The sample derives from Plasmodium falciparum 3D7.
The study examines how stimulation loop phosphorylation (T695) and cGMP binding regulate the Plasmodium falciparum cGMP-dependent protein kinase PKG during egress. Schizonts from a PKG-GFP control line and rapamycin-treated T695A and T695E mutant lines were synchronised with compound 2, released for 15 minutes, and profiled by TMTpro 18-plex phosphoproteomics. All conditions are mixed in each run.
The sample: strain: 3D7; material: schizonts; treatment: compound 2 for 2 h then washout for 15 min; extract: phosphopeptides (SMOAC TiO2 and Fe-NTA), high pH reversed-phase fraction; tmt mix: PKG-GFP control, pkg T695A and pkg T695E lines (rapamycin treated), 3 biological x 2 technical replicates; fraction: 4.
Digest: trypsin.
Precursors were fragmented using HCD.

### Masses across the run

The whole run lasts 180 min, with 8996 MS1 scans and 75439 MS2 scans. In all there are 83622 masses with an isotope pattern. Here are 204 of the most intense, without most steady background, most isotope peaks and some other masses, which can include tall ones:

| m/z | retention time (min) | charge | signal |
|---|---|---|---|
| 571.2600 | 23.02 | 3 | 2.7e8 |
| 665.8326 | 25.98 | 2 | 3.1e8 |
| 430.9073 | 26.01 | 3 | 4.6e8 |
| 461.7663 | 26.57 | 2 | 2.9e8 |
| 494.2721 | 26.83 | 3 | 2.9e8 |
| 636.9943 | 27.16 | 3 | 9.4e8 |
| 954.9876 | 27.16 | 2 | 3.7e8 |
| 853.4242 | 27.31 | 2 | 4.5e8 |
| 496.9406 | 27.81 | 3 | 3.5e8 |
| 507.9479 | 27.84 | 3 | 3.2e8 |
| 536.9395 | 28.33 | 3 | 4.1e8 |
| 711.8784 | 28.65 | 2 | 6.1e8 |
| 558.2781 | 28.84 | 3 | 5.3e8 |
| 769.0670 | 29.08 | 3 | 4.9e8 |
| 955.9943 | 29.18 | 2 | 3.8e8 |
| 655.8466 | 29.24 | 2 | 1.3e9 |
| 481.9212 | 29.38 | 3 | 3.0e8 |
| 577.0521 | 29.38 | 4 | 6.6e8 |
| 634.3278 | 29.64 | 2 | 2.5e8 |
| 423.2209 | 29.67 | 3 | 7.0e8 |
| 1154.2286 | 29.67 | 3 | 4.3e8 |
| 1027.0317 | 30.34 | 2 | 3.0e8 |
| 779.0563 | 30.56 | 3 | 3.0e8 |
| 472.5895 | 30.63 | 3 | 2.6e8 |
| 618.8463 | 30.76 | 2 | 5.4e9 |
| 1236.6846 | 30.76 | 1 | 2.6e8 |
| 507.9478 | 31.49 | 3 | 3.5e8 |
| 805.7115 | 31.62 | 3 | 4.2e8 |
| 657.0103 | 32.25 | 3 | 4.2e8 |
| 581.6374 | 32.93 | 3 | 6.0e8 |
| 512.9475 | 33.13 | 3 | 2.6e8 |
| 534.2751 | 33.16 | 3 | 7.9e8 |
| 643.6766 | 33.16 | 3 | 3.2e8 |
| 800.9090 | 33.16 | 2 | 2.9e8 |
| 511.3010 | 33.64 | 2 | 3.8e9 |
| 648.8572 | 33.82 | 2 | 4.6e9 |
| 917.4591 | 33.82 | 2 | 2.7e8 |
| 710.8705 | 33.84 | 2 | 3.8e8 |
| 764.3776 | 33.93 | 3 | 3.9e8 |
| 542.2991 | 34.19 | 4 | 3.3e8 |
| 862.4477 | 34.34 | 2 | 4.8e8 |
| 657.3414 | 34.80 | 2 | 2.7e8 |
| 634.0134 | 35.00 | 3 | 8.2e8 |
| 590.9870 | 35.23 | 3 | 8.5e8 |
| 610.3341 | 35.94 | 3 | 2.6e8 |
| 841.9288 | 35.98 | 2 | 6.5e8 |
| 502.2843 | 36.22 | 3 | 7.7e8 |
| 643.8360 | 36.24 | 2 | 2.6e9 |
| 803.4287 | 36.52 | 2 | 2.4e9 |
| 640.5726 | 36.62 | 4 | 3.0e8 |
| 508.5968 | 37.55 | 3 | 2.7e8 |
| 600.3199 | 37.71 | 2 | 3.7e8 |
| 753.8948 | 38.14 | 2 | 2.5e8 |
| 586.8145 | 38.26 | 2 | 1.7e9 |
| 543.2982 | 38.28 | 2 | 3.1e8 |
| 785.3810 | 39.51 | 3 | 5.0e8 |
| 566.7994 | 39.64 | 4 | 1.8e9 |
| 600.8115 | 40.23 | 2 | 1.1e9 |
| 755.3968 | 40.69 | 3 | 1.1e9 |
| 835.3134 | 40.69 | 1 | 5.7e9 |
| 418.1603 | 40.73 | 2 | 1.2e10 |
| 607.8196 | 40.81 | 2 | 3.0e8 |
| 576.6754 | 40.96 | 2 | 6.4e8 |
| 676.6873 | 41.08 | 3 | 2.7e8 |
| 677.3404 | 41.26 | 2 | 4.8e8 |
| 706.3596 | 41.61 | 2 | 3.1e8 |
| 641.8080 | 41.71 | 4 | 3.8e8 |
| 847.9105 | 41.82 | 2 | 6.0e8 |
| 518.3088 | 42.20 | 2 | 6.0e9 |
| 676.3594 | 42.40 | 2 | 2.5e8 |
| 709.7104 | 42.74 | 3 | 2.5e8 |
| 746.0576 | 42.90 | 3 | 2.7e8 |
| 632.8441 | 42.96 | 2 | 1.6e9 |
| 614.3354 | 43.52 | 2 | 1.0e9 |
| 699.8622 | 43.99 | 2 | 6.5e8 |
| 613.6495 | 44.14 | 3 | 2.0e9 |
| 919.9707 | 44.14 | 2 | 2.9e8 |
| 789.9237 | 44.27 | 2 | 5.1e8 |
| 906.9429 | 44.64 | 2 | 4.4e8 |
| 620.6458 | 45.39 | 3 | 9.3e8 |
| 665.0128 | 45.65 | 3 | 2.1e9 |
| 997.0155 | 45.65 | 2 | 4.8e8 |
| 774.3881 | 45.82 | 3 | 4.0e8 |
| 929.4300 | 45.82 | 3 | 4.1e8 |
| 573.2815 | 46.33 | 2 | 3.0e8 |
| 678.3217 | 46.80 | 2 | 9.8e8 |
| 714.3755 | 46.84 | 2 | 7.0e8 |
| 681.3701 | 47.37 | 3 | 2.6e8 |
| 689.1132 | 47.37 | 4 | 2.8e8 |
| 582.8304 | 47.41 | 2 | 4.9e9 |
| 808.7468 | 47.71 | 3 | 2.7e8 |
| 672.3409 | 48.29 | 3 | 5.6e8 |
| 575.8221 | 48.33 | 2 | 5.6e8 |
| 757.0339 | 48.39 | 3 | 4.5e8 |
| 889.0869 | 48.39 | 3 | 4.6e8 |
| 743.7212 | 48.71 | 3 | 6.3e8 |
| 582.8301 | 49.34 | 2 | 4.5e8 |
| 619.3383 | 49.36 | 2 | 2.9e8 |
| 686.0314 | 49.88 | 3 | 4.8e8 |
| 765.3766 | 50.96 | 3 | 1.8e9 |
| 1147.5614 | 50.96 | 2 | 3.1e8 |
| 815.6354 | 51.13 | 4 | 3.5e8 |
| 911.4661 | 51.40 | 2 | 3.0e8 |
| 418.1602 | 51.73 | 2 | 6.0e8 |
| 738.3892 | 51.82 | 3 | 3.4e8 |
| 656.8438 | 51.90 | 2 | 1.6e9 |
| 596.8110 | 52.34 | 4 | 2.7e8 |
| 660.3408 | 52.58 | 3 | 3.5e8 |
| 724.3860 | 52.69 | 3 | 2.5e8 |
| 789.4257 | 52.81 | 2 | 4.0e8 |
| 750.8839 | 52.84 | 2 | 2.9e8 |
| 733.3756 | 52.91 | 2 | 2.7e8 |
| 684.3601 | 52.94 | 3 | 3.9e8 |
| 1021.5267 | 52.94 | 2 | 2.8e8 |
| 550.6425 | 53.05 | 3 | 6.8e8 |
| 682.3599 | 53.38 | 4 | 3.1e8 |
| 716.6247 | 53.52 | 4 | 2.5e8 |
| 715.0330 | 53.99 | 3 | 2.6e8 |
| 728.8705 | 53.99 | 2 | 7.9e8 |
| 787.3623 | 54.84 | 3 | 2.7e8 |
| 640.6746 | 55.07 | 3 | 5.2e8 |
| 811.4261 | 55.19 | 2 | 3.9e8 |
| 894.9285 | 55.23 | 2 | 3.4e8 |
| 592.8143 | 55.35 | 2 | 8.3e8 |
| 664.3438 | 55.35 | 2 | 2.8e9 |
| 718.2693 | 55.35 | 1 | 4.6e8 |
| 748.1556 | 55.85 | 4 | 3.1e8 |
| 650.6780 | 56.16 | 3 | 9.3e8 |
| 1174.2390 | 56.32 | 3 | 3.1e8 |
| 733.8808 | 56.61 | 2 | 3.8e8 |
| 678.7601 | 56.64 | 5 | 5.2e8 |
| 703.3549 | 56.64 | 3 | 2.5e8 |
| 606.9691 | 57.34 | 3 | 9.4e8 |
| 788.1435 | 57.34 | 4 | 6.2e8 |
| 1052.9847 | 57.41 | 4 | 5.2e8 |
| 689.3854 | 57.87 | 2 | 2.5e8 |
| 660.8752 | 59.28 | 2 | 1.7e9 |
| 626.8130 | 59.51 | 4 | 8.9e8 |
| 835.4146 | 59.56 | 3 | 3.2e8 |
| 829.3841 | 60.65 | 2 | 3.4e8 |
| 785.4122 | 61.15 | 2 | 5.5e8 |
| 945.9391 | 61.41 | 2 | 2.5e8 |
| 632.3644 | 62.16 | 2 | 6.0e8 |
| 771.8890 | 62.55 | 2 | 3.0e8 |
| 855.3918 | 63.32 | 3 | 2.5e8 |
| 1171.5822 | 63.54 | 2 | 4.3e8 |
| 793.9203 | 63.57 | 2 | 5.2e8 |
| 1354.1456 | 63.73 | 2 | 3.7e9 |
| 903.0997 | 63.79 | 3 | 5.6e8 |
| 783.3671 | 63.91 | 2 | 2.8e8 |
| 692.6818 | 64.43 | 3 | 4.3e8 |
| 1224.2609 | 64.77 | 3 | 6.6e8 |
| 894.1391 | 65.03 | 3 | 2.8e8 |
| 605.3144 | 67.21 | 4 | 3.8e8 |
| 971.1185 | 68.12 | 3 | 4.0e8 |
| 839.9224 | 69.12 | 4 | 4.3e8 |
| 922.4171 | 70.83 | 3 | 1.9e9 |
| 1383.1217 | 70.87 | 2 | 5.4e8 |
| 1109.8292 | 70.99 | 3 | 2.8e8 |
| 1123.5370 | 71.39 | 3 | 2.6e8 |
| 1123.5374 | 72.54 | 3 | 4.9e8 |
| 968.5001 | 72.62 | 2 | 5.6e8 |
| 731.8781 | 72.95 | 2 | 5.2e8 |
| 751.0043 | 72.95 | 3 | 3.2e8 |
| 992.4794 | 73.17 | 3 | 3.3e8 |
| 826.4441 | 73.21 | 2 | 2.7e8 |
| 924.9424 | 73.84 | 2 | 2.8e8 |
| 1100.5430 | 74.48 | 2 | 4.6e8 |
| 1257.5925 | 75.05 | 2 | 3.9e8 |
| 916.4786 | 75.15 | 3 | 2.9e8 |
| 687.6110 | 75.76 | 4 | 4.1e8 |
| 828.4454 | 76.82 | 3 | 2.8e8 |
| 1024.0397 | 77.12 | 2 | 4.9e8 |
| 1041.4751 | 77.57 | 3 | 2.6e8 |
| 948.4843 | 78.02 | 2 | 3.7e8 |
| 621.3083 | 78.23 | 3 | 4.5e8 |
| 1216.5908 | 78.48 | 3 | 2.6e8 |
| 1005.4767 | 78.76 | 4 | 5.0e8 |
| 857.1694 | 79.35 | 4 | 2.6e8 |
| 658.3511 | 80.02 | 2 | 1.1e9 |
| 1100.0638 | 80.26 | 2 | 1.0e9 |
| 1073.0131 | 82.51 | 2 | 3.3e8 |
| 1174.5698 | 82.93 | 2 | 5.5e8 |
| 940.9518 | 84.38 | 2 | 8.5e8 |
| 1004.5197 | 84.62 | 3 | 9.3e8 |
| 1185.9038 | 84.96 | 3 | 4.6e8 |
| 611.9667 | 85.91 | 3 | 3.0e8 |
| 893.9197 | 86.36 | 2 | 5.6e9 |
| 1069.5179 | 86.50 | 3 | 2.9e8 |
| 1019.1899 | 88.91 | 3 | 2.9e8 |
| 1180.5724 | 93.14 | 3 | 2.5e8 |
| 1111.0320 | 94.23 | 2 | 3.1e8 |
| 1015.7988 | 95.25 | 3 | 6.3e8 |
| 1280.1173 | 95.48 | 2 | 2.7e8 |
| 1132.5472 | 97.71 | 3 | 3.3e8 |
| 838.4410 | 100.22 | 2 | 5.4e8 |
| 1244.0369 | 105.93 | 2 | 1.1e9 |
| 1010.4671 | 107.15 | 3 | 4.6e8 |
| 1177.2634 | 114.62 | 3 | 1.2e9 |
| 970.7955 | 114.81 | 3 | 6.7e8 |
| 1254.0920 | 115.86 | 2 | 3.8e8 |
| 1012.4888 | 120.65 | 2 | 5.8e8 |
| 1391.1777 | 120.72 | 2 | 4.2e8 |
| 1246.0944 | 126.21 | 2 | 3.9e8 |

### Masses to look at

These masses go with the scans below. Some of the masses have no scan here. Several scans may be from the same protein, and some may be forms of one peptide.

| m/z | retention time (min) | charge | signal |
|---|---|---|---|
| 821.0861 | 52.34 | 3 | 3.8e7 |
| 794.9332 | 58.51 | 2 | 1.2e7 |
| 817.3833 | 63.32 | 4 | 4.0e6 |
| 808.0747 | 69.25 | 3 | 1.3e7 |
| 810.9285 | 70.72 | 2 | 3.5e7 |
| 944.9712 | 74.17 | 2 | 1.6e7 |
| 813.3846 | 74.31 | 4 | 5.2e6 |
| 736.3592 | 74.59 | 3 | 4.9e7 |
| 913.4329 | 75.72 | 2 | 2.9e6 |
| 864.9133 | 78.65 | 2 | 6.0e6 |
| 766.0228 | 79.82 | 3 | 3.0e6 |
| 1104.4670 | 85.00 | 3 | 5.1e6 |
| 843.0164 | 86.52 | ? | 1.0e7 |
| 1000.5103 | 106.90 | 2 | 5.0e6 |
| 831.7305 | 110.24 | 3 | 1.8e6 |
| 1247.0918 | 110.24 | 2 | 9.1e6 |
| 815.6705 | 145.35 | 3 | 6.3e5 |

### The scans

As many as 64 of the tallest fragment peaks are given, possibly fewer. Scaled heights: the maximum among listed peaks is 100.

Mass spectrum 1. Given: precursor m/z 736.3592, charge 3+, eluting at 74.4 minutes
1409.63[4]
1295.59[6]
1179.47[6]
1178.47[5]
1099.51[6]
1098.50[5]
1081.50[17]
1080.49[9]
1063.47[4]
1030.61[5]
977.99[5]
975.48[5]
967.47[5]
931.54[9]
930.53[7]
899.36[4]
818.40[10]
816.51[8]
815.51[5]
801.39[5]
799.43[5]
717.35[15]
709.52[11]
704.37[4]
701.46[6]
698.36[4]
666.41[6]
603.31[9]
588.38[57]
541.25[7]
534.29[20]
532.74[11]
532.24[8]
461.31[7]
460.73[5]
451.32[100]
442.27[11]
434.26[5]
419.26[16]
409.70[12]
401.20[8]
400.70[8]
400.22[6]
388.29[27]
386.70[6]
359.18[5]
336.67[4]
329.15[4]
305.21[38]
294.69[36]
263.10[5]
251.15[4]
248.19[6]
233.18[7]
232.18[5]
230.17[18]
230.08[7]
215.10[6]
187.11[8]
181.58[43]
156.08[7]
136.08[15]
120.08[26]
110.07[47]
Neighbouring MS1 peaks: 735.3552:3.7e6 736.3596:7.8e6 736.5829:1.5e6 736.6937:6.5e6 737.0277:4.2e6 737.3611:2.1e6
Matched peaks: y1 +K(tmtpro) at 451.32 | y2 +H at 588.38 | y2++ at 294.69 | y3 +L at 701.46 | y4 +N at 815.51 | y5 +D at 930.53 | b1 +(tmtpro)-N at 419.26 | b2 +D at 534.29 | b7 at 1178.47 | b3-H3PO4 at 603.31 | b4-H3PO4 at 717.35 | b5-H3PO4 at 818.40 | b7-H3PO4 at 1080.49 | internal DV-CO at 187.11 | internal DV at 215.10 | internal DN at 230.08 | internal LH at 251.15 | internal FD at 263.10 | internal VDN at 329.15 | Imm-H at 110.07 | Imm-F at 120.08 | cleaved tag at 305.21 | b7 isotope at 1179.47
Top hit: (tmtpro)-NDS(ph)NTFDVDNLHK(tmtpro) [almost certain]
Protein: Uncharacterized protein (PF3D7_0529800, Q8I3H0)

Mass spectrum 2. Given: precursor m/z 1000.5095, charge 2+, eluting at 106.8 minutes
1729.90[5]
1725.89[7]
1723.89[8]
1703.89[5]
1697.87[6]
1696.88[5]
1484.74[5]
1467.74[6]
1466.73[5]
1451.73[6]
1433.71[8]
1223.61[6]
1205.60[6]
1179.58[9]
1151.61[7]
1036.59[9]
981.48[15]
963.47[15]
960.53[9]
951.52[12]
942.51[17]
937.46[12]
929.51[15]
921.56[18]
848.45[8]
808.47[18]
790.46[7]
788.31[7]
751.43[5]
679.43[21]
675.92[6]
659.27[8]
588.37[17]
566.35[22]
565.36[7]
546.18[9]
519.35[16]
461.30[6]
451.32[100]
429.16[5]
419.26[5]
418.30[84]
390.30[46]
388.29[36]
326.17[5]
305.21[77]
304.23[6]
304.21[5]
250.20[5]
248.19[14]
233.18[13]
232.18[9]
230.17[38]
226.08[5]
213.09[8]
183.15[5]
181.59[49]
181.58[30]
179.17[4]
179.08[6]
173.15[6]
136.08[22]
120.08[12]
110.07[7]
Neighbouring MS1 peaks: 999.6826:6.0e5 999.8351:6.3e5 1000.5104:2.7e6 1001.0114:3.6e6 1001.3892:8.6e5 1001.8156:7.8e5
Matched peaks: y1 +K(tmtpro) at 451.32 | y2 +D at 566.35 | y3 +L at 679.43 | y4 +E at 808.47 | y5 +I at 921.56 | y6 +D at 1036.59 | y7 +D at 1151.61 | b1 +(tmtpro)-I at 418.30 | b2 +T at 519.35 | y4-H2O at 790.46 | y10-H3PO4 at 1484.74 | b3-H3PO4 at 588.37 | b4-H3PO4 at 751.43 | b6-H3PO4 at 981.48 | b8-H3PO4 at 1223.61 | b10-H3PO4 at 1451.73 | a1 at 390.30 | parent-H3PO4++ at 951.52 | Imm-Y at 136.08 | cleaved tag at 305.21
Top hit: (tmtpro)-ITS(ph)YDDIELDK(tmtpro) [almost certain]
Protein: Uncharacterized protein (PF3D7_0529800, Q8I3H0)

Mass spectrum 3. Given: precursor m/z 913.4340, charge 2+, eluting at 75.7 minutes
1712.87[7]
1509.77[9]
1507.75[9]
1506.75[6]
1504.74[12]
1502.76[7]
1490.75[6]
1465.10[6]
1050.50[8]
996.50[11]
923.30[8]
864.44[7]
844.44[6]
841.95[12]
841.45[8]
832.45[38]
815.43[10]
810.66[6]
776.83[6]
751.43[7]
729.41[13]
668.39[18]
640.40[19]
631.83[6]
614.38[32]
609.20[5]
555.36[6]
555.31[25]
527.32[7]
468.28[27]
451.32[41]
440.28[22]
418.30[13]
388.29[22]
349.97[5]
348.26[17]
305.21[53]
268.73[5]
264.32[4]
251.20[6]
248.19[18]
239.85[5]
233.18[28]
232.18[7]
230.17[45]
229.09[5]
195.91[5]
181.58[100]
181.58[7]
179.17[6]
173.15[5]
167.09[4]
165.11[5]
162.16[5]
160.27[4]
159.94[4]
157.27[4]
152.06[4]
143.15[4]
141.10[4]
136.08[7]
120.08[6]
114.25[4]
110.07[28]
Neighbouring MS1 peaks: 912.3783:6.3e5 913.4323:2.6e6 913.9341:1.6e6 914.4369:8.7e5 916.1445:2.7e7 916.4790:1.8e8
Matched peaks: y1 +K(tmtpro) at 451.32 | y2 +Y at 614.38 | y3 +D at 729.41 | y4 +D at 844.44 | b1 +(tmtpro)-Y at 468.28 | b2 +S at 555.31 | b3 +I at 668.39 | b4 +M(ox) at 815.43 | b4-CH4SO at 751.43 | a1 at 440.28 | a2 at 527.32 | a3 at 640.40 | parent-H3PO4++ at 864.44 | Imm-Y at 136.08 | cleaved tag at 305.21
Top hit: (tmtpro)-YSIM(ox)S(ph)DDYK(tmtpro) [almost certain]
Protein: Uncharacterized protein (PF3D7_1426800, Q8ILJ6)

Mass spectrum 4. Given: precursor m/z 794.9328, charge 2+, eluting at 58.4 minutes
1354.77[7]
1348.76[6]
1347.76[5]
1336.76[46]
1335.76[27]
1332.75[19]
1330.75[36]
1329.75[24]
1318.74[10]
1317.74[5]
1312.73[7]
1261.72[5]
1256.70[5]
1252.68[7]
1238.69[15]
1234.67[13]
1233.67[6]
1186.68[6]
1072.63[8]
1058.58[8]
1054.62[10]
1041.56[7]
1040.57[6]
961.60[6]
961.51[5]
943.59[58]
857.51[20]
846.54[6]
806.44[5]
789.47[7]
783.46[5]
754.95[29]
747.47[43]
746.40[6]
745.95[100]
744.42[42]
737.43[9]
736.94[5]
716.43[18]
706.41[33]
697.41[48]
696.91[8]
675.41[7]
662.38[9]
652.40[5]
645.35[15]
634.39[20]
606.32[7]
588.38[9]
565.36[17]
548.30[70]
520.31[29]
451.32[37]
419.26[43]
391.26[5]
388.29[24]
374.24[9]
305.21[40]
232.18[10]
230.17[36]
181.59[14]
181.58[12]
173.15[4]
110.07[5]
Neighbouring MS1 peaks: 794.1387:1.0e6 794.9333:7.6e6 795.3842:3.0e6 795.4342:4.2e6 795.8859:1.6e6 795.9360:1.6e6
Matched peaks: y1 +K(tmtpro) at 451.32 | y2 +N at 565.36 | y6 at 1041.56 | b1 +(tmtpro)-N at 419.26 | b2 +E at 548.30 | b3 +P at 645.35 | b4 +V at 744.42 | b5 +L at 857.51 | y3-H3PO4 at 634.39 | y4-H3PO4 at 747.47 | y4-H3PO4++ at 374.24 | y5-H3PO4 at 846.54 | y6-H3PO4 at 943.59 | y7-H3PO4 at 1072.63 | b7-H3PO4 at 1040.57 | a1 at 391.26 | a2 at 520.31 | a4 at 716.43 | parent-H3PO4++ at 745.95 | cleaved tag at 305.21
Top hit: (tmtpro)-NEPVLS(ph)NK(tmtpro) [almost certain]
Protein: Uncharacterized protein (PF3D7_0529800, Q8I3H0)

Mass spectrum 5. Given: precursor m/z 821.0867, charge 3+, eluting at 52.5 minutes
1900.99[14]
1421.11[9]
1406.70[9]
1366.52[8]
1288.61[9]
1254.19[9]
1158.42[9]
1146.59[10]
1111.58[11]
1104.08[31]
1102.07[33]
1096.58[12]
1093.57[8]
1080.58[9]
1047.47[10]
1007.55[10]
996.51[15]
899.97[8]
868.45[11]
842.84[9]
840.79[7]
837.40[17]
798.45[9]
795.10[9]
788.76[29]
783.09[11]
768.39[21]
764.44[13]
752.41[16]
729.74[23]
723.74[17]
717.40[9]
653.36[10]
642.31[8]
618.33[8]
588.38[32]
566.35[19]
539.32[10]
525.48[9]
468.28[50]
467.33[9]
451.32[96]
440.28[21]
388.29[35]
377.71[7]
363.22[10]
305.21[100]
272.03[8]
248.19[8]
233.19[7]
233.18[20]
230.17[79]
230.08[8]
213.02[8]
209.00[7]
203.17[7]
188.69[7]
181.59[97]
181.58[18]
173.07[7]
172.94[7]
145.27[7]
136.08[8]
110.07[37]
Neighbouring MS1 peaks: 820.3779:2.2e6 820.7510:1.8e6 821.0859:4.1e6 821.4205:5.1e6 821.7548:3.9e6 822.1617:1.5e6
Matched peaks: y1 +K(tmtpro) at 451.32 | y2 +D at 566.35 | y4 +GE at 752.41 | b1 +(tmtpro)-Y at 468.28 | b2 +A at 539.32 | b3 +N at 653.36 | b4 +D at 768.39 | y9-H3PO4++ at 798.45 | b5-H3PO4 at 837.40 | a1 at 440.28 | Imm-Y at 136.08 | cleaved tag at 305.21
Top hit: (tmtpro)-YANDS(ph)VK(tmtpro)NEGEDK(tmtpro) [almost certain]
Protein: Uncharacterized protein (PF3D7_0529800, Q8I3H0)

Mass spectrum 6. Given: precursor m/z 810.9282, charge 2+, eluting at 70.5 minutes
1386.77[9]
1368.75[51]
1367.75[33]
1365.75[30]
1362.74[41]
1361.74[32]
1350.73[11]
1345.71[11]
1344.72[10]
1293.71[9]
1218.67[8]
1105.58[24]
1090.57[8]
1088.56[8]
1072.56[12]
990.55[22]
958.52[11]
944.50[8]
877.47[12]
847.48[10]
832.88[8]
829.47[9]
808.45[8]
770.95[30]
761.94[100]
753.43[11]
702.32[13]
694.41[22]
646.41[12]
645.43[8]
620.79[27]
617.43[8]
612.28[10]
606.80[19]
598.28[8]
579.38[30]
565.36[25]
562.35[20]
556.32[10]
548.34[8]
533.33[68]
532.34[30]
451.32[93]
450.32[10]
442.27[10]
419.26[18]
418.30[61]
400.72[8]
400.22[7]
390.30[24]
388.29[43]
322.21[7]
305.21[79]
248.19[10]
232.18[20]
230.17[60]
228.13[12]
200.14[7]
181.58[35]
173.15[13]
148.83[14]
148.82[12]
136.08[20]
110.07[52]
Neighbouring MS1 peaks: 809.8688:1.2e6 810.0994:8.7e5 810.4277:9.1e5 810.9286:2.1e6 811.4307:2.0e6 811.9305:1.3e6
Matched peaks: y1 +K(tmtpro) at 451.32 | y2 +N at 565.36 | y3 +E at 694.41 | y4 +N at 808.45 | b1 +(tmtpro)-L at 418.30 | b2 +D at 533.33 | b3 +I at 646.41 | y2-NH3 at 548.34 | y5-H3PO4 at 877.47 | y6-H3PO4 at 990.55 | y7-H3PO4 at 1105.58 | b5-H3PO4 at 829.47 | b6-H3PO4 at 958.52 | b7-H3PO4 at 1072.56 | a1 at 390.30 | parent-H3PO4++ at 761.94 | cleaved tag at 305.21
Top hit: (tmtpro)-LDIS(ph)NENK(tmtpro) [almost certain]
Protein: Uncharacterized protein (PF3D7_0529800, Q8I3H0)

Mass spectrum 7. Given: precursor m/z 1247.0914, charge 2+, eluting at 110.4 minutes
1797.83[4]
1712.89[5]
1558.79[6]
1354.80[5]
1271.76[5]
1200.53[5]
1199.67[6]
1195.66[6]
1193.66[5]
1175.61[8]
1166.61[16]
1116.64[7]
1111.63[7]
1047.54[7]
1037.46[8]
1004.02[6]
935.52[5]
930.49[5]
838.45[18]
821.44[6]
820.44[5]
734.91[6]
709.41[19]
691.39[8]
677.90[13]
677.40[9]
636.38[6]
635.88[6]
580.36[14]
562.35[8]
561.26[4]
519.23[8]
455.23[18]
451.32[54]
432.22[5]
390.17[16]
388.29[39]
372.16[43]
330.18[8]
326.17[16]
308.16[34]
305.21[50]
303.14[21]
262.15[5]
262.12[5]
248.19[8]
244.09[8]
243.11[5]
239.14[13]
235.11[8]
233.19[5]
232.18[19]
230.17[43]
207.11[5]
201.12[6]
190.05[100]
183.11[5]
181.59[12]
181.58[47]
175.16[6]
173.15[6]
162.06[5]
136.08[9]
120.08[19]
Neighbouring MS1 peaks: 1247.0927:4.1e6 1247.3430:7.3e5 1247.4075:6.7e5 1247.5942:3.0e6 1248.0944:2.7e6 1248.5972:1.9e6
Matched peaks: y1 +K(tmtpro) at 451.32 | y2 +E at 580.36 | y3 +E at 709.41 | y4 +E at 838.45 | b1 +(ac)-M(ox) at 190.05 | b2 +I at 303.14 | b3 +S at 390.17 | y2-H2O at 562.35 | y3-H2O at 691.39 | y4-H2O at 820.44 | y7-H3PO4++ at 734.91 | b2-CH4SO at 239.14 | b3-CH4SO at 326.17 | b3-H2O at 372.16 | b4-H2O at 519.23 | a1 at 162.06 | Imm-F at 120.08 | cleaved tag at 305.21
Top hit: (ac)-M(ox)ISFFNEDT(ph)K(tmtpro)EEEK(tmtpro) [almost certain]
Protein: Ribonuclease H2 subunit C, putative (PF3D7_0915200, Q8I300)

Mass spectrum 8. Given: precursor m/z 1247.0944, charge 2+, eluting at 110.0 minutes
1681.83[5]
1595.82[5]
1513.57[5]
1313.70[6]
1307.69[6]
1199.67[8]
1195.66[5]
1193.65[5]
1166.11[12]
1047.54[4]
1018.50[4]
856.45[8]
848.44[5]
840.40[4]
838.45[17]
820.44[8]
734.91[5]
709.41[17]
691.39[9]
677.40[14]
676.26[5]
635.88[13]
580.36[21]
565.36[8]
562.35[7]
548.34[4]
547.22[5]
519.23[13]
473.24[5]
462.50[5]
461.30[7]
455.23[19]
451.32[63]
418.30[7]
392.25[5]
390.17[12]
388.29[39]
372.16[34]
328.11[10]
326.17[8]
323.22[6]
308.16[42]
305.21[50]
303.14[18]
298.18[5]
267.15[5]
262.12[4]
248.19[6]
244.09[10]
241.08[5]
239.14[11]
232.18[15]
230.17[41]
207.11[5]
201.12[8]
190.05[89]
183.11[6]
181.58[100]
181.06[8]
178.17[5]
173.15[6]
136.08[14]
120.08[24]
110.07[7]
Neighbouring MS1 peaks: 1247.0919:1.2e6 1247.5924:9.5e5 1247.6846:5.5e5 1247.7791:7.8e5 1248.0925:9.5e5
The same precursor as scan 7 and at about the same time. Recurring here: that scan's b1, b2, b3, y1, y2, y3 and y4.
Matched peaks: y1 +K(tmtpro) at 451.32 | y2 +E at 580.36 | y3 +E at 709.41 | y4 +E at 838.45 | b1 +(ac)-M(ox) at 190.05 | b2 +I at 303.14 | b3 +S at 390.17 | y2-H2O at 562.35 | y3-H2O at 691.39 | y4-H2O at 820.44 | y7-H3PO4++ at 734.91 | y9-H3PO4++ at 856.45 | b2-CH4SO at 239.14 | b3-CH4SO at 326.17 | b3-H2O at 372.16 | b4-CH4SO at 473.24 | b4-H2O at 519.23 | Imm-F at 120.08 | cleaved tag at 305.21
Top hit: (ac)-M(ox)ISFFNEDT(ph)K(tmtpro)EEEK(tmtpro) [almost certain]
Protein: Ribonuclease H2 subunit C, putative (PF3D7_0915200, Q8I300)

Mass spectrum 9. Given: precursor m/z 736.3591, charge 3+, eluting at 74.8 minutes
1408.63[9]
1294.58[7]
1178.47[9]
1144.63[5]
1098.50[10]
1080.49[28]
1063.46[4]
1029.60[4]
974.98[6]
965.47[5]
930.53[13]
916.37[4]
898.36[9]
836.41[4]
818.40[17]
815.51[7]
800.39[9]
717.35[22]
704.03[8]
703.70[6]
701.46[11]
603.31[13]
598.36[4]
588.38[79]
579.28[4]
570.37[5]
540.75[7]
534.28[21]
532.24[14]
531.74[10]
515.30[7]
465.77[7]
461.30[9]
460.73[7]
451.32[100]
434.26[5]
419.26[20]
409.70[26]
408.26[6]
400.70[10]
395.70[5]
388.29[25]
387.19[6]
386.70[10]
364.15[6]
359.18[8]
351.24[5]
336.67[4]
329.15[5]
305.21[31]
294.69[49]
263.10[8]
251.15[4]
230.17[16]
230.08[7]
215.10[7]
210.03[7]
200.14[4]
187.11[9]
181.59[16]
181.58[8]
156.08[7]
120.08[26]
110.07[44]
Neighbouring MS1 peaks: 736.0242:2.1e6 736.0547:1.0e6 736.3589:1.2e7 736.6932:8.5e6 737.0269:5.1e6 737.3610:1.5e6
The same precursor as scan 1 and at about the same time. The peaks in common include that scan's b2, b7, y1, y2, y2++, y3, y4 and y5.
Matched peaks: y1 +K(tmtpro) at 451.32 | y2 +H at 588.38 | y2++ at 294.69 | y3 +L at 701.46 | y3++ at 351.24 | y4 +N at 815.51 | y4++ at 408.26 | y5 +D at 930.53 | y5++ at 465.77 | y6 +V at 1029.60 | y6++ at 515.30 | y7 +D at 1144.63 | b1 +(tmtpro)-N at 419.26 | b2 +D at 534.28 | b5 +S(ph)NT at 916.37 | b7 +FD at 1178.47 | y2-H2O at 570.37 | b3-H3PO4 at 603.31 | b4-H3PO4 at 717.35 | b5-H3PO4 at 818.40 | b5-H2O at 898.36 | b6-H3PO4 at 965.47 | b7-H3PO4 at 1080.49 | b9-H3PO4 at 1294.58 | b10-H3PO4 at 1408.63 | parent-H3PO4+++ at 703.70 | internal DV-CO at 187.11 | internal DV at 215.10 | internal DN at 230.08 | internal LH at 251.15 | internal FD at 263.10 | internal VDN at 329.15 | internal TFD at 364.15 | Imm-H at 110.07 | Imm-F at 120.08 | cleaved tag at 305.21 | parent-H3PO4+++ isotope at 704.03
Top hit: (tmtpro)-NDS(ph)NTFDVDNLHK(tmtpro) [almost certain]
Protein: Uncharacterized protein (PF3D7_0529800, Q8I3H0)

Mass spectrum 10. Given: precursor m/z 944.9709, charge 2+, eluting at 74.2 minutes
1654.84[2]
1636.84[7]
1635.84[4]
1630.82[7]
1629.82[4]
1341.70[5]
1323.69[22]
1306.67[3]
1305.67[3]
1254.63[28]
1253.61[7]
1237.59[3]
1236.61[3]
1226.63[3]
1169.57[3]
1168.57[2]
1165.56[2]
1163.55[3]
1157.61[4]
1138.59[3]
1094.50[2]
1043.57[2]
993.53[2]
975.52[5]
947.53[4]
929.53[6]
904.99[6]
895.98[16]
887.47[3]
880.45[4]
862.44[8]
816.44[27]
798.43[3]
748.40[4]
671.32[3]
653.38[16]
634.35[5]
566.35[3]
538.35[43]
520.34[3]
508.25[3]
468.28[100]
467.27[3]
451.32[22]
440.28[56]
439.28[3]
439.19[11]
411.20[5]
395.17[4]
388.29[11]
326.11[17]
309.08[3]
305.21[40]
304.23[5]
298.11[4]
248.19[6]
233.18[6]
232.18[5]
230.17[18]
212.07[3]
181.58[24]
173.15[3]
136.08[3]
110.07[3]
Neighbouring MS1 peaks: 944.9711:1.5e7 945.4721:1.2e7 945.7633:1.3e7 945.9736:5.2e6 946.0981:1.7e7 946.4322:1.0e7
Matched peaks: y1 +K(tmtpro) at 451.32 | y2 +S at 538.35 | y3 +D at 653.38 | y4 +Y at 816.44 | y5 +I at 929.53 | y6 +N at 1043.57 | y7 +N at 1157.61 | b1 +(tmtpro)-Y at 468.28 | y2-H2O at 520.34 | y4-H2O at 798.43 | y8-H3PO4 at 1226.63 | y9-H3PO4 at 1323.69 | b3-H3PO4 at 634.35 | b4-H3PO4 at 748.40 | b5-H3PO4 at 862.44 | b6-H3PO4 at 975.52 | b7-H3PO4 at 1138.59 | b8-H3PO4 at 1253.61 | a1 at 440.28 | parent-H3PO4++ at 895.98 | Imm-Y at 136.08 | cleaved tag at 305.21
Top hit: (tmtpro)-YPS(ph)NNIYDSK(tmtpro) [almost certain]
Protein: Ribonuclease H2 subunit C, putative (PF3D7_0915200, Q8I300)

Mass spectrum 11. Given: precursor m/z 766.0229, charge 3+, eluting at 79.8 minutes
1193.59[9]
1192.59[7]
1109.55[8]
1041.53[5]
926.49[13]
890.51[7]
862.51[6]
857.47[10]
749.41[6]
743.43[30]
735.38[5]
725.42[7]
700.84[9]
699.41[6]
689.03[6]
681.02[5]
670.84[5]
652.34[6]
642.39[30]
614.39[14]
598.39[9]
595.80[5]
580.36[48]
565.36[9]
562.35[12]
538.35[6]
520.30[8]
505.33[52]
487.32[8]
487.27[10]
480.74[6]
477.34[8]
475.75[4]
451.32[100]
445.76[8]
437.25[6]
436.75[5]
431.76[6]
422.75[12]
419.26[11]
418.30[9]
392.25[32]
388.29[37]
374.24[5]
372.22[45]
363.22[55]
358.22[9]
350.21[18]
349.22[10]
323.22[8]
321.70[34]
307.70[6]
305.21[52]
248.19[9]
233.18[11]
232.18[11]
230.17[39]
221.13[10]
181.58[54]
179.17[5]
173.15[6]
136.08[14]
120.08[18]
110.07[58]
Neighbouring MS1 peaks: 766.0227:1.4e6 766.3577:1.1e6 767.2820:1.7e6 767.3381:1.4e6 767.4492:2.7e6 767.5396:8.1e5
Matched peaks: y1 +K(tmtpro) at 451.32 | y2 +E at 580.36 | y3 +Y at 743.43 | y4 +N at 857.47 | b1 +(tmtpro)-S at 392.25 | b2 +L at 505.33 | b3 +H at 642.39 | b3++ at 321.70 | y2-H2O at 562.35 | y5-H3PO4 at 926.49 | b2-H2O at 487.32 | b4-H3PO4 at 725.42 | b4-H3PO4++ at 363.22 | b5-H3PO4++ at 436.75 | b6-H3PO4++ at 487.27 | a2 at 477.34 | a3 at 614.39 | Imm-H at 110.07 | Imm-F at 120.08 | Imm-Y at 136.08 | cleaved tag at 305.21
Top hit: (tmtpro)-SLHT(ph)FTSNS(ph)NYEK(tmtpro) [highly likely]; alternatively (tmtpro)-SLHT(ph)FTS(ph)NSNYEK(tmtpro) [less likely]
The fragments leave the site open.
Protein: Uncharacterized protein (PF3D7_1426800, Q8ILJ6)

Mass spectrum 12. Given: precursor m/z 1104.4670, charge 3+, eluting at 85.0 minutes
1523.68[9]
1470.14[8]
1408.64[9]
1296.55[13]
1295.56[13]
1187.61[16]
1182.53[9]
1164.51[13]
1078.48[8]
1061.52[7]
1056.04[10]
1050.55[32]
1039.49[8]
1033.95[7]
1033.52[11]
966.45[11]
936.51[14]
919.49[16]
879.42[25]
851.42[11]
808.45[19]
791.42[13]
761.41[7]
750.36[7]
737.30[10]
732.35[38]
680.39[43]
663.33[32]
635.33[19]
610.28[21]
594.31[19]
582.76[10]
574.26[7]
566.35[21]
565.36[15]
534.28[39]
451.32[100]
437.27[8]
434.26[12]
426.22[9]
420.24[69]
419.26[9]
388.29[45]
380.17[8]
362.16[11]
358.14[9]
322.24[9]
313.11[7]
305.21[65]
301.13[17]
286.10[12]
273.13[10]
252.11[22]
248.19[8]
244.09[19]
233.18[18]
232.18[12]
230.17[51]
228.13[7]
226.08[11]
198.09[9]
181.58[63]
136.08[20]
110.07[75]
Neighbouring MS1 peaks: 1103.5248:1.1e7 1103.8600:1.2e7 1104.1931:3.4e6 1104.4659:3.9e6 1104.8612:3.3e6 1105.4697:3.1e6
Matched peaks: y1 +K(tmtpro) at 451.32 | y2 +D at 566.35 | y3 +N at 680.39 | y4 +Q at 808.45 | y5 +Q at 936.51 | y6 +N at 1050.55 | y7 +H at 1187.61 | y7++ at 594.31 | b1 +(tmtpro)-D at 420.24 | b2 +N at 534.28 | b3 +E at 663.33 | b4 +S at 750.36 | y4-NH3 at 791.42 | y5-NH3 at 919.49 | y6-NH3 at 1033.52 | b4-H2O at 732.35 | b5-H2O at 879.42 | b6-H3PO4 at 966.45 | b8-H3PO4 at 1182.53 | a3 at 635.33 | internal NE-H2O at 226.08 | internal LN at 228.13 | internal NE at 244.09 | internal HN at 252.11 | internal NEN at 358.14 | internal HNQ at 380.17 | Imm-H at 110.07 | Imm-Y at 136.08 | cleaved tag at 305.21
Top hit: (tmtpro)-DNESFS(ph)ESMLNENY(ph)HNQQNDK(tmtpro) [about even]; alternatively (tmtpro)-DNESFS(ph)ES(ph)MLNENYHNQQNDK(tmtpro) [less likely]; alternatively (tmtpro)-DNESFSES(ph)MLNENY(ph)HNQQNDK(tmtpro) [less likely]; alternatively (tmtpro)-DNES(ph)FSESMLNENY(ph)HNQQNDK(tmtpro) [less likely]
The fragments leave the site open.
Protein: Uncharacterized protein (PF3D7_0529800, Q8I3H0)

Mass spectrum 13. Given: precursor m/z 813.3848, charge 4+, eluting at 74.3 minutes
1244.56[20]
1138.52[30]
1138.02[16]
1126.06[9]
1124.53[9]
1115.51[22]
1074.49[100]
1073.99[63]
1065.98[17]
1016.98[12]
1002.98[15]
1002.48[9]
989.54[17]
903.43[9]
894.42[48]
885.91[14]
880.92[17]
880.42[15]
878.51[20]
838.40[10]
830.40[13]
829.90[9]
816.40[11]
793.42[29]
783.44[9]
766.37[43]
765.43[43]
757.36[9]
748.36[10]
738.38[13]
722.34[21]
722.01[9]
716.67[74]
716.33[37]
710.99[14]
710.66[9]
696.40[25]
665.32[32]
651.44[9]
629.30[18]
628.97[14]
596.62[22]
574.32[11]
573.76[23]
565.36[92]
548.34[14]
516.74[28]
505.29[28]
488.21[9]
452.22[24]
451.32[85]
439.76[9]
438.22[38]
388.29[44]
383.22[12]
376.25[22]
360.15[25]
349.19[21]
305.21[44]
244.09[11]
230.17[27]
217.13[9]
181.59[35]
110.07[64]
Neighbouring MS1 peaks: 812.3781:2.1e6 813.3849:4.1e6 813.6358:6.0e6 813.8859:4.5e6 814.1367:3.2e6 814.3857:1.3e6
Matched peaks: y1 +K(tmtpro) at 451.32 | y2 +N at 565.36 | y3 +M at 696.40 | b1 +(tmtpro)-A at 376.25 | b2 +E at 505.29 | b3 +C(cam) at 665.32 | b4 +T at 766.37 | b5 +H at 903.43 | b5++ at 452.22 | b6++ +E at 516.74 | b7++ +N at 573.76 | b11++ at 829.90 | b12++ +E at 894.42 | b12+++ at 596.62 | b13+++ +P at 628.97 | b15++ +FD at 1073.99 | b15+++ at 716.33 | b16++ +Q at 1138.02 | y2-NH3 at 548.34 | y4-H3PO4 at 765.43 | y4-H3PO4++ at 383.22 | y5-H3PO4 at 878.51 | y5-H3PO4++ at 439.76 | b4-H2O at 748.36 | b12-NH3++ at 885.91 | a4 at 738.38 | internal EN at 244.09 | internal PFD at 360.15 | internal PFDQ at 488.21 | Imm-H at 110.07 | cleaved tag at 305.21 | b13+++ isotope at 629.30 | b15+++ isotope at 716.67 | b11++ isotope at 830.40 | b15++ isotope at 1074.49 | b16++ isotope at 1138.52
Top hit: (tmtpro)-AEC(cam)THENINREEPFDQIS(ph)MNK(tmtpro) [almost certain]
Protein: Uncharacterized protein (PF3D7_0529800, Q8I3H0)

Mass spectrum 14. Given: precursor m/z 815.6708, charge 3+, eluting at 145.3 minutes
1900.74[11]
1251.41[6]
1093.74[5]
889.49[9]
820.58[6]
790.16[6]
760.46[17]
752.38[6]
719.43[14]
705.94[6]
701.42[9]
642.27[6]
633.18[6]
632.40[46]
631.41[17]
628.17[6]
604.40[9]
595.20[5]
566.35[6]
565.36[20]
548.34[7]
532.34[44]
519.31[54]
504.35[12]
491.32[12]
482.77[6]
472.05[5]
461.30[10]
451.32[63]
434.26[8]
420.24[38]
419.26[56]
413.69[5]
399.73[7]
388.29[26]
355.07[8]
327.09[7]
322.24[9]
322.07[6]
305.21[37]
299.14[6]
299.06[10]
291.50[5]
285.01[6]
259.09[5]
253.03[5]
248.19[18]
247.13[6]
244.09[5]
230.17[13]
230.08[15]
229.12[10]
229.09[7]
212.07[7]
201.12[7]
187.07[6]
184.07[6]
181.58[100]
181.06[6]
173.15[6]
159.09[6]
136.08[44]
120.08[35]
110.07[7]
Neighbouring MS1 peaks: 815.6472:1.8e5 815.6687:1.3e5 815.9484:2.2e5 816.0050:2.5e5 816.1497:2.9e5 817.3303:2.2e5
Matched peaks: none
Top hit: not identified

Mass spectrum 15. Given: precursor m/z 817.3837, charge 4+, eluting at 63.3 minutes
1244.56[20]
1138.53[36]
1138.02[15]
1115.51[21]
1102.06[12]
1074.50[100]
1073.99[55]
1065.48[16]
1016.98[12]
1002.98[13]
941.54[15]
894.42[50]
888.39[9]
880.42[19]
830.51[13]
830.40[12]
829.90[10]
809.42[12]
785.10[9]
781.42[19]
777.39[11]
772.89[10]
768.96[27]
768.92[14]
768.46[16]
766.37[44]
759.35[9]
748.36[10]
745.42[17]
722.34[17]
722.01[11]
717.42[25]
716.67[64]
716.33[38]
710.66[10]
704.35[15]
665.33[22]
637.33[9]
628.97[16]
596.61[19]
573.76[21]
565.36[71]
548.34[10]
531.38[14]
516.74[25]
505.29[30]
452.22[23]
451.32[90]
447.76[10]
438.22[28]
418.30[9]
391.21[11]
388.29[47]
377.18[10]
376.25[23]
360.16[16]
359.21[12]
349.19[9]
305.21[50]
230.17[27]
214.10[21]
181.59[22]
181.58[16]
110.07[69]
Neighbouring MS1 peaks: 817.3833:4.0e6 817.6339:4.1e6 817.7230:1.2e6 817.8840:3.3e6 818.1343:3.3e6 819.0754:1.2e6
Relative to scan 13, the neutral mass is about 16.00 Da heavier. The peaks in common include that scan's b12++, b12+++, b13+++, b15++, b15+++, b16++, y1 and y2.
Matched peaks: y1 +K(tmtpro) at 451.32 | y2 +N at 565.36 | b1 +(tmtpro)-A at 376.25 | b2 +E at 505.29 | b3 +C(cam) at 665.33 | b4 +T at 766.37 | b5++ +H at 452.22 | b6++ +E at 516.74 | b7++ +N at 573.76 | b11++ at 829.90 | b12++ +E at 894.42 | b12+++ at 596.61 | b13+++ +P at 628.97 | b15++ +FD at 1073.99 | b15+++ at 716.33 | b16++ +Q at 1138.02 | y2-NH3 at 548.34 | y4-H3PO4 at 781.42 | y4-H3PO4++ at 391.21 | y5-H3PO4++ at 447.76 | b4-H2O at 748.36 | b15-NH3++ at 1065.48 | a3 at 637.33 | internal PFD at 360.16 | Imm-H at 110.07 | cleaved tag at 305.21 | b15+++ isotope at 716.67 | b11++ isotope at 830.40 | b15++ isotope at 1074.50 | b16++ isotope at 1138.53
Top hit: (tmtpro)-AEC(cam)THENINREEPFDQIS(ph)M(ox)NK(tmtpro) [almost certain]
Protein: Uncharacterized protein (PF3D7_0529800, Q8I3H0)

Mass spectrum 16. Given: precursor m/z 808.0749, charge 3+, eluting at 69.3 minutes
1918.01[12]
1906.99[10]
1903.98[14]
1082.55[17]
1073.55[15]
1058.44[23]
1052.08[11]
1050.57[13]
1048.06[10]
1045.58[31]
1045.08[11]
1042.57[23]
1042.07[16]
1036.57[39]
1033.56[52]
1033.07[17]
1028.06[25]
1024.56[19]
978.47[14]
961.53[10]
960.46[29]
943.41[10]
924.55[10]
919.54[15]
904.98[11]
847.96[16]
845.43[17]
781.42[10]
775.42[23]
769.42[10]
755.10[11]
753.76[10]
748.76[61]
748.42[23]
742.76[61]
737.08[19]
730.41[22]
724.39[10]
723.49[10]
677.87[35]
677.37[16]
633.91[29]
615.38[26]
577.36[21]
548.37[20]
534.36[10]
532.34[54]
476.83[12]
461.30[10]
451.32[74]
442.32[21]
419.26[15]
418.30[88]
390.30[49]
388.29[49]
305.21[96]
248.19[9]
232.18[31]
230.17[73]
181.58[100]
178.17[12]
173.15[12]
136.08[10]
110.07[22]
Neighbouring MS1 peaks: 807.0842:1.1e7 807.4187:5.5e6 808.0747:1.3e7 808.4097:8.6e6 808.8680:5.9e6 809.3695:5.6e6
Matched peaks: y1 +K(tmtpro) at 451.32 | y2++ +K(tmtpro) at 442.32 | b1 +(tmtpro)-I at 418.30 | b2 +N at 532.34 | b5 +T(ph)DD at 943.41 | b6 +D at 1058.44 | y3-H3PO4++ at 476.83 | y5-H3PO4++ at 577.36 | y6-H3PO4++ at 633.91 | b3-H3PO4 at 615.38 | b4-H3PO4 at 730.41 | b5-H3PO4 at 845.43 | b6-H3PO4 at 960.46 | b7-H3PO4 at 1073.55 | a1 at 390.30 | parent-H3PO4+++ at 775.42 | cleaved tag at 305.21
Top hit: (tmtpro)-INT(ph)DDDLSNS(ph)K(tmtpro)K(tmtpro) [highly likely]; alternatively (tmtpro)-INT(ph)DDDLS(ph)NSK(tmtpro)K(tmtpro) [less likely]
The fragments leave the site open.
Protein: Uncharacterized protein (PF3D7_0529800, Q8I3H0)

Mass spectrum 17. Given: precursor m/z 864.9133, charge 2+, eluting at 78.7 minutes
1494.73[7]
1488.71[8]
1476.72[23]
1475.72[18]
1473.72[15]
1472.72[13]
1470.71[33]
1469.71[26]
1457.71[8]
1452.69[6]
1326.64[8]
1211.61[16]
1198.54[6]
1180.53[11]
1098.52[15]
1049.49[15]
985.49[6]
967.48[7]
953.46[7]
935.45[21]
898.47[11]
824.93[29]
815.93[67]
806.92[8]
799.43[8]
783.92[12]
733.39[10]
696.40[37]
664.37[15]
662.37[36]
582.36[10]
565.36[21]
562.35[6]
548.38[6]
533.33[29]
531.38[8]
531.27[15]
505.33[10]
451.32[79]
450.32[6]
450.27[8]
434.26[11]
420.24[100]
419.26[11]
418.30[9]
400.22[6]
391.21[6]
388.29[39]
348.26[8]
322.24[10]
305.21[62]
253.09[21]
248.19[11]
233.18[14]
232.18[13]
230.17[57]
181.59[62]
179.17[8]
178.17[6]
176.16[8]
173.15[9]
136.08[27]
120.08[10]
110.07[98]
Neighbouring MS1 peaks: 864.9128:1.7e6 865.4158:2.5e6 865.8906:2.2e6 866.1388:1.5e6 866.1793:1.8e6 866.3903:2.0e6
Matched peaks: y1 +K(tmtpro) at 451.32 | y2 +M at 582.36 | y3 +N at 696.40 | y5 +SD at 898.47 | b1 +(tmtpro)-D at 420.24 | b2 +I at 533.33 | b3 +M at 664.37 | y6-H3PO4 at 967.48 | y7-H3PO4 at 1098.52 | y8-H3PO4 at 1211.61 | b4-H3PO4 at 733.39 | b6-H3PO4 at 935.45 | b7-H3PO4 at 1049.49 | b8-H3PO4 at 1180.53 | a2 at 505.33 | parent-H3PO4++ at 815.93 | cleaved tag at 305.21
Top hit: (tmtpro)-DIMS(ph)SDNMK(tmtpro) [highly likely]
Protein: Uncharacterized protein (PF3D7_0529800, Q8I3H0)

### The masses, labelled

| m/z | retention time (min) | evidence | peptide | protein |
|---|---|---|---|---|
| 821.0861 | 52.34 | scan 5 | (tmtpro)-YANDS(ph)VK(tmtpro)NEGEDK(tmtpro) | Uncharacterized protein (Q8I3H0) |
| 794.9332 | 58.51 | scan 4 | (tmtpro)-NEPVLS(ph)NK(tmtpro) | Uncharacterized protein (Q8I3H0) |
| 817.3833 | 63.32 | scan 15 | (tmtpro)-AEC(cam)THENINREEPFDQIS(ph)M(ox)NK(tmtpro) | Uncharacterized protein (Q8I3H0) |
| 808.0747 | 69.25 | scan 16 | (tmtpro)-INT(ph)DDDLSNS(ph)K(tmtpro)K(tmtpro) (site uncertain) | Uncharacterized protein (Q8I3H0) |
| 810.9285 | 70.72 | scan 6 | (tmtpro)-LDIS(ph)NENK(tmtpro) | Uncharacterized protein (Q8I3H0) |
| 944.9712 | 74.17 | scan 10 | (tmtpro)-YPS(ph)NNIYDSK(tmtpro) | Ribonuclease H2 subunit C, putative (Q8I300) |
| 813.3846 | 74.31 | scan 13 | (tmtpro)-AEC(cam)THENINREEPFDQIS(ph)MNK(tmtpro) | Uncharacterized protein (Q8I3H0) |
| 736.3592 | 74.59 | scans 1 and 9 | (tmtpro)-NDS(ph)NTFDVDNLHK(tmtpro) | Uncharacterized protein (Q8I3H0) |
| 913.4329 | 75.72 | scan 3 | (tmtpro)-YSIM(ox)S(ph)DDYK(tmtpro) | Uncharacterized protein (Q8ILJ6) |
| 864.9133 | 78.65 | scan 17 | (tmtpro)-DIMS(ph)SDNMK(tmtpro) | Uncharacterized protein (Q8I3H0) |
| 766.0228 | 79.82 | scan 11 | (tmtpro)-SLHT(ph)FTSNS(ph)NYEK(tmtpro) (site uncertain) | Uncharacterized protein (Q8ILJ6) |
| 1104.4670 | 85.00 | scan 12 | (tmtpro)-DNESFS(ph)ESMLNENY(ph)HNQQNDK(tmtpro) (site uncertain) | Uncharacterized protein (Q8I3H0) |
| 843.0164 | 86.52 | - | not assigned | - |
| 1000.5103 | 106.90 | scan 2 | (tmtpro)-ITS(ph)YDDIELDK(tmtpro) | Uncharacterized protein (Q8I3H0) |
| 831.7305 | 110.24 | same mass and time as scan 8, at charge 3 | (ac)-M(ox)ISFFNEDT(ph)K(tmtpro)EEEK(tmtpro) | Ribonuclease H2 subunit C, putative (Q8I300) |
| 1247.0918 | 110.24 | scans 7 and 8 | (ac)-M(ox)ISFFNEDT(ph)K(tmtpro)EEEK(tmtpro) | Ribonuclease H2 subunit C, putative (Q8I300) |
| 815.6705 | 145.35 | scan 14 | not assigned | - |

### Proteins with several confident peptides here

- Scans 1, 2, 4, 5, 6, 9, 12, 13, 15, 16 and 17: 9 peptides of Uncharacterized protein (PF3D7_0529800, Q8I3H0). These scans cover residues 163-171, 373-383, 497-517, 552-564, 1239-1251, 1257-1277, 1359-1370, 1747-1754 and 1800-1807 of its 1906 residues.
- Scans 3 and 11: 2 peptides of Uncharacterized protein (PF3D7_1426800, Q8ILJ6). These scans cover residues 271-279 and 284-296 of its 2082 residues.
- Scans 7, 8 and 10: 2 peptides of Ribonuclease H2 subunit C, putative (PF3D7_0915200, Q8I300). These scans cover residues 1-14 and 81-90 of its 322 residues.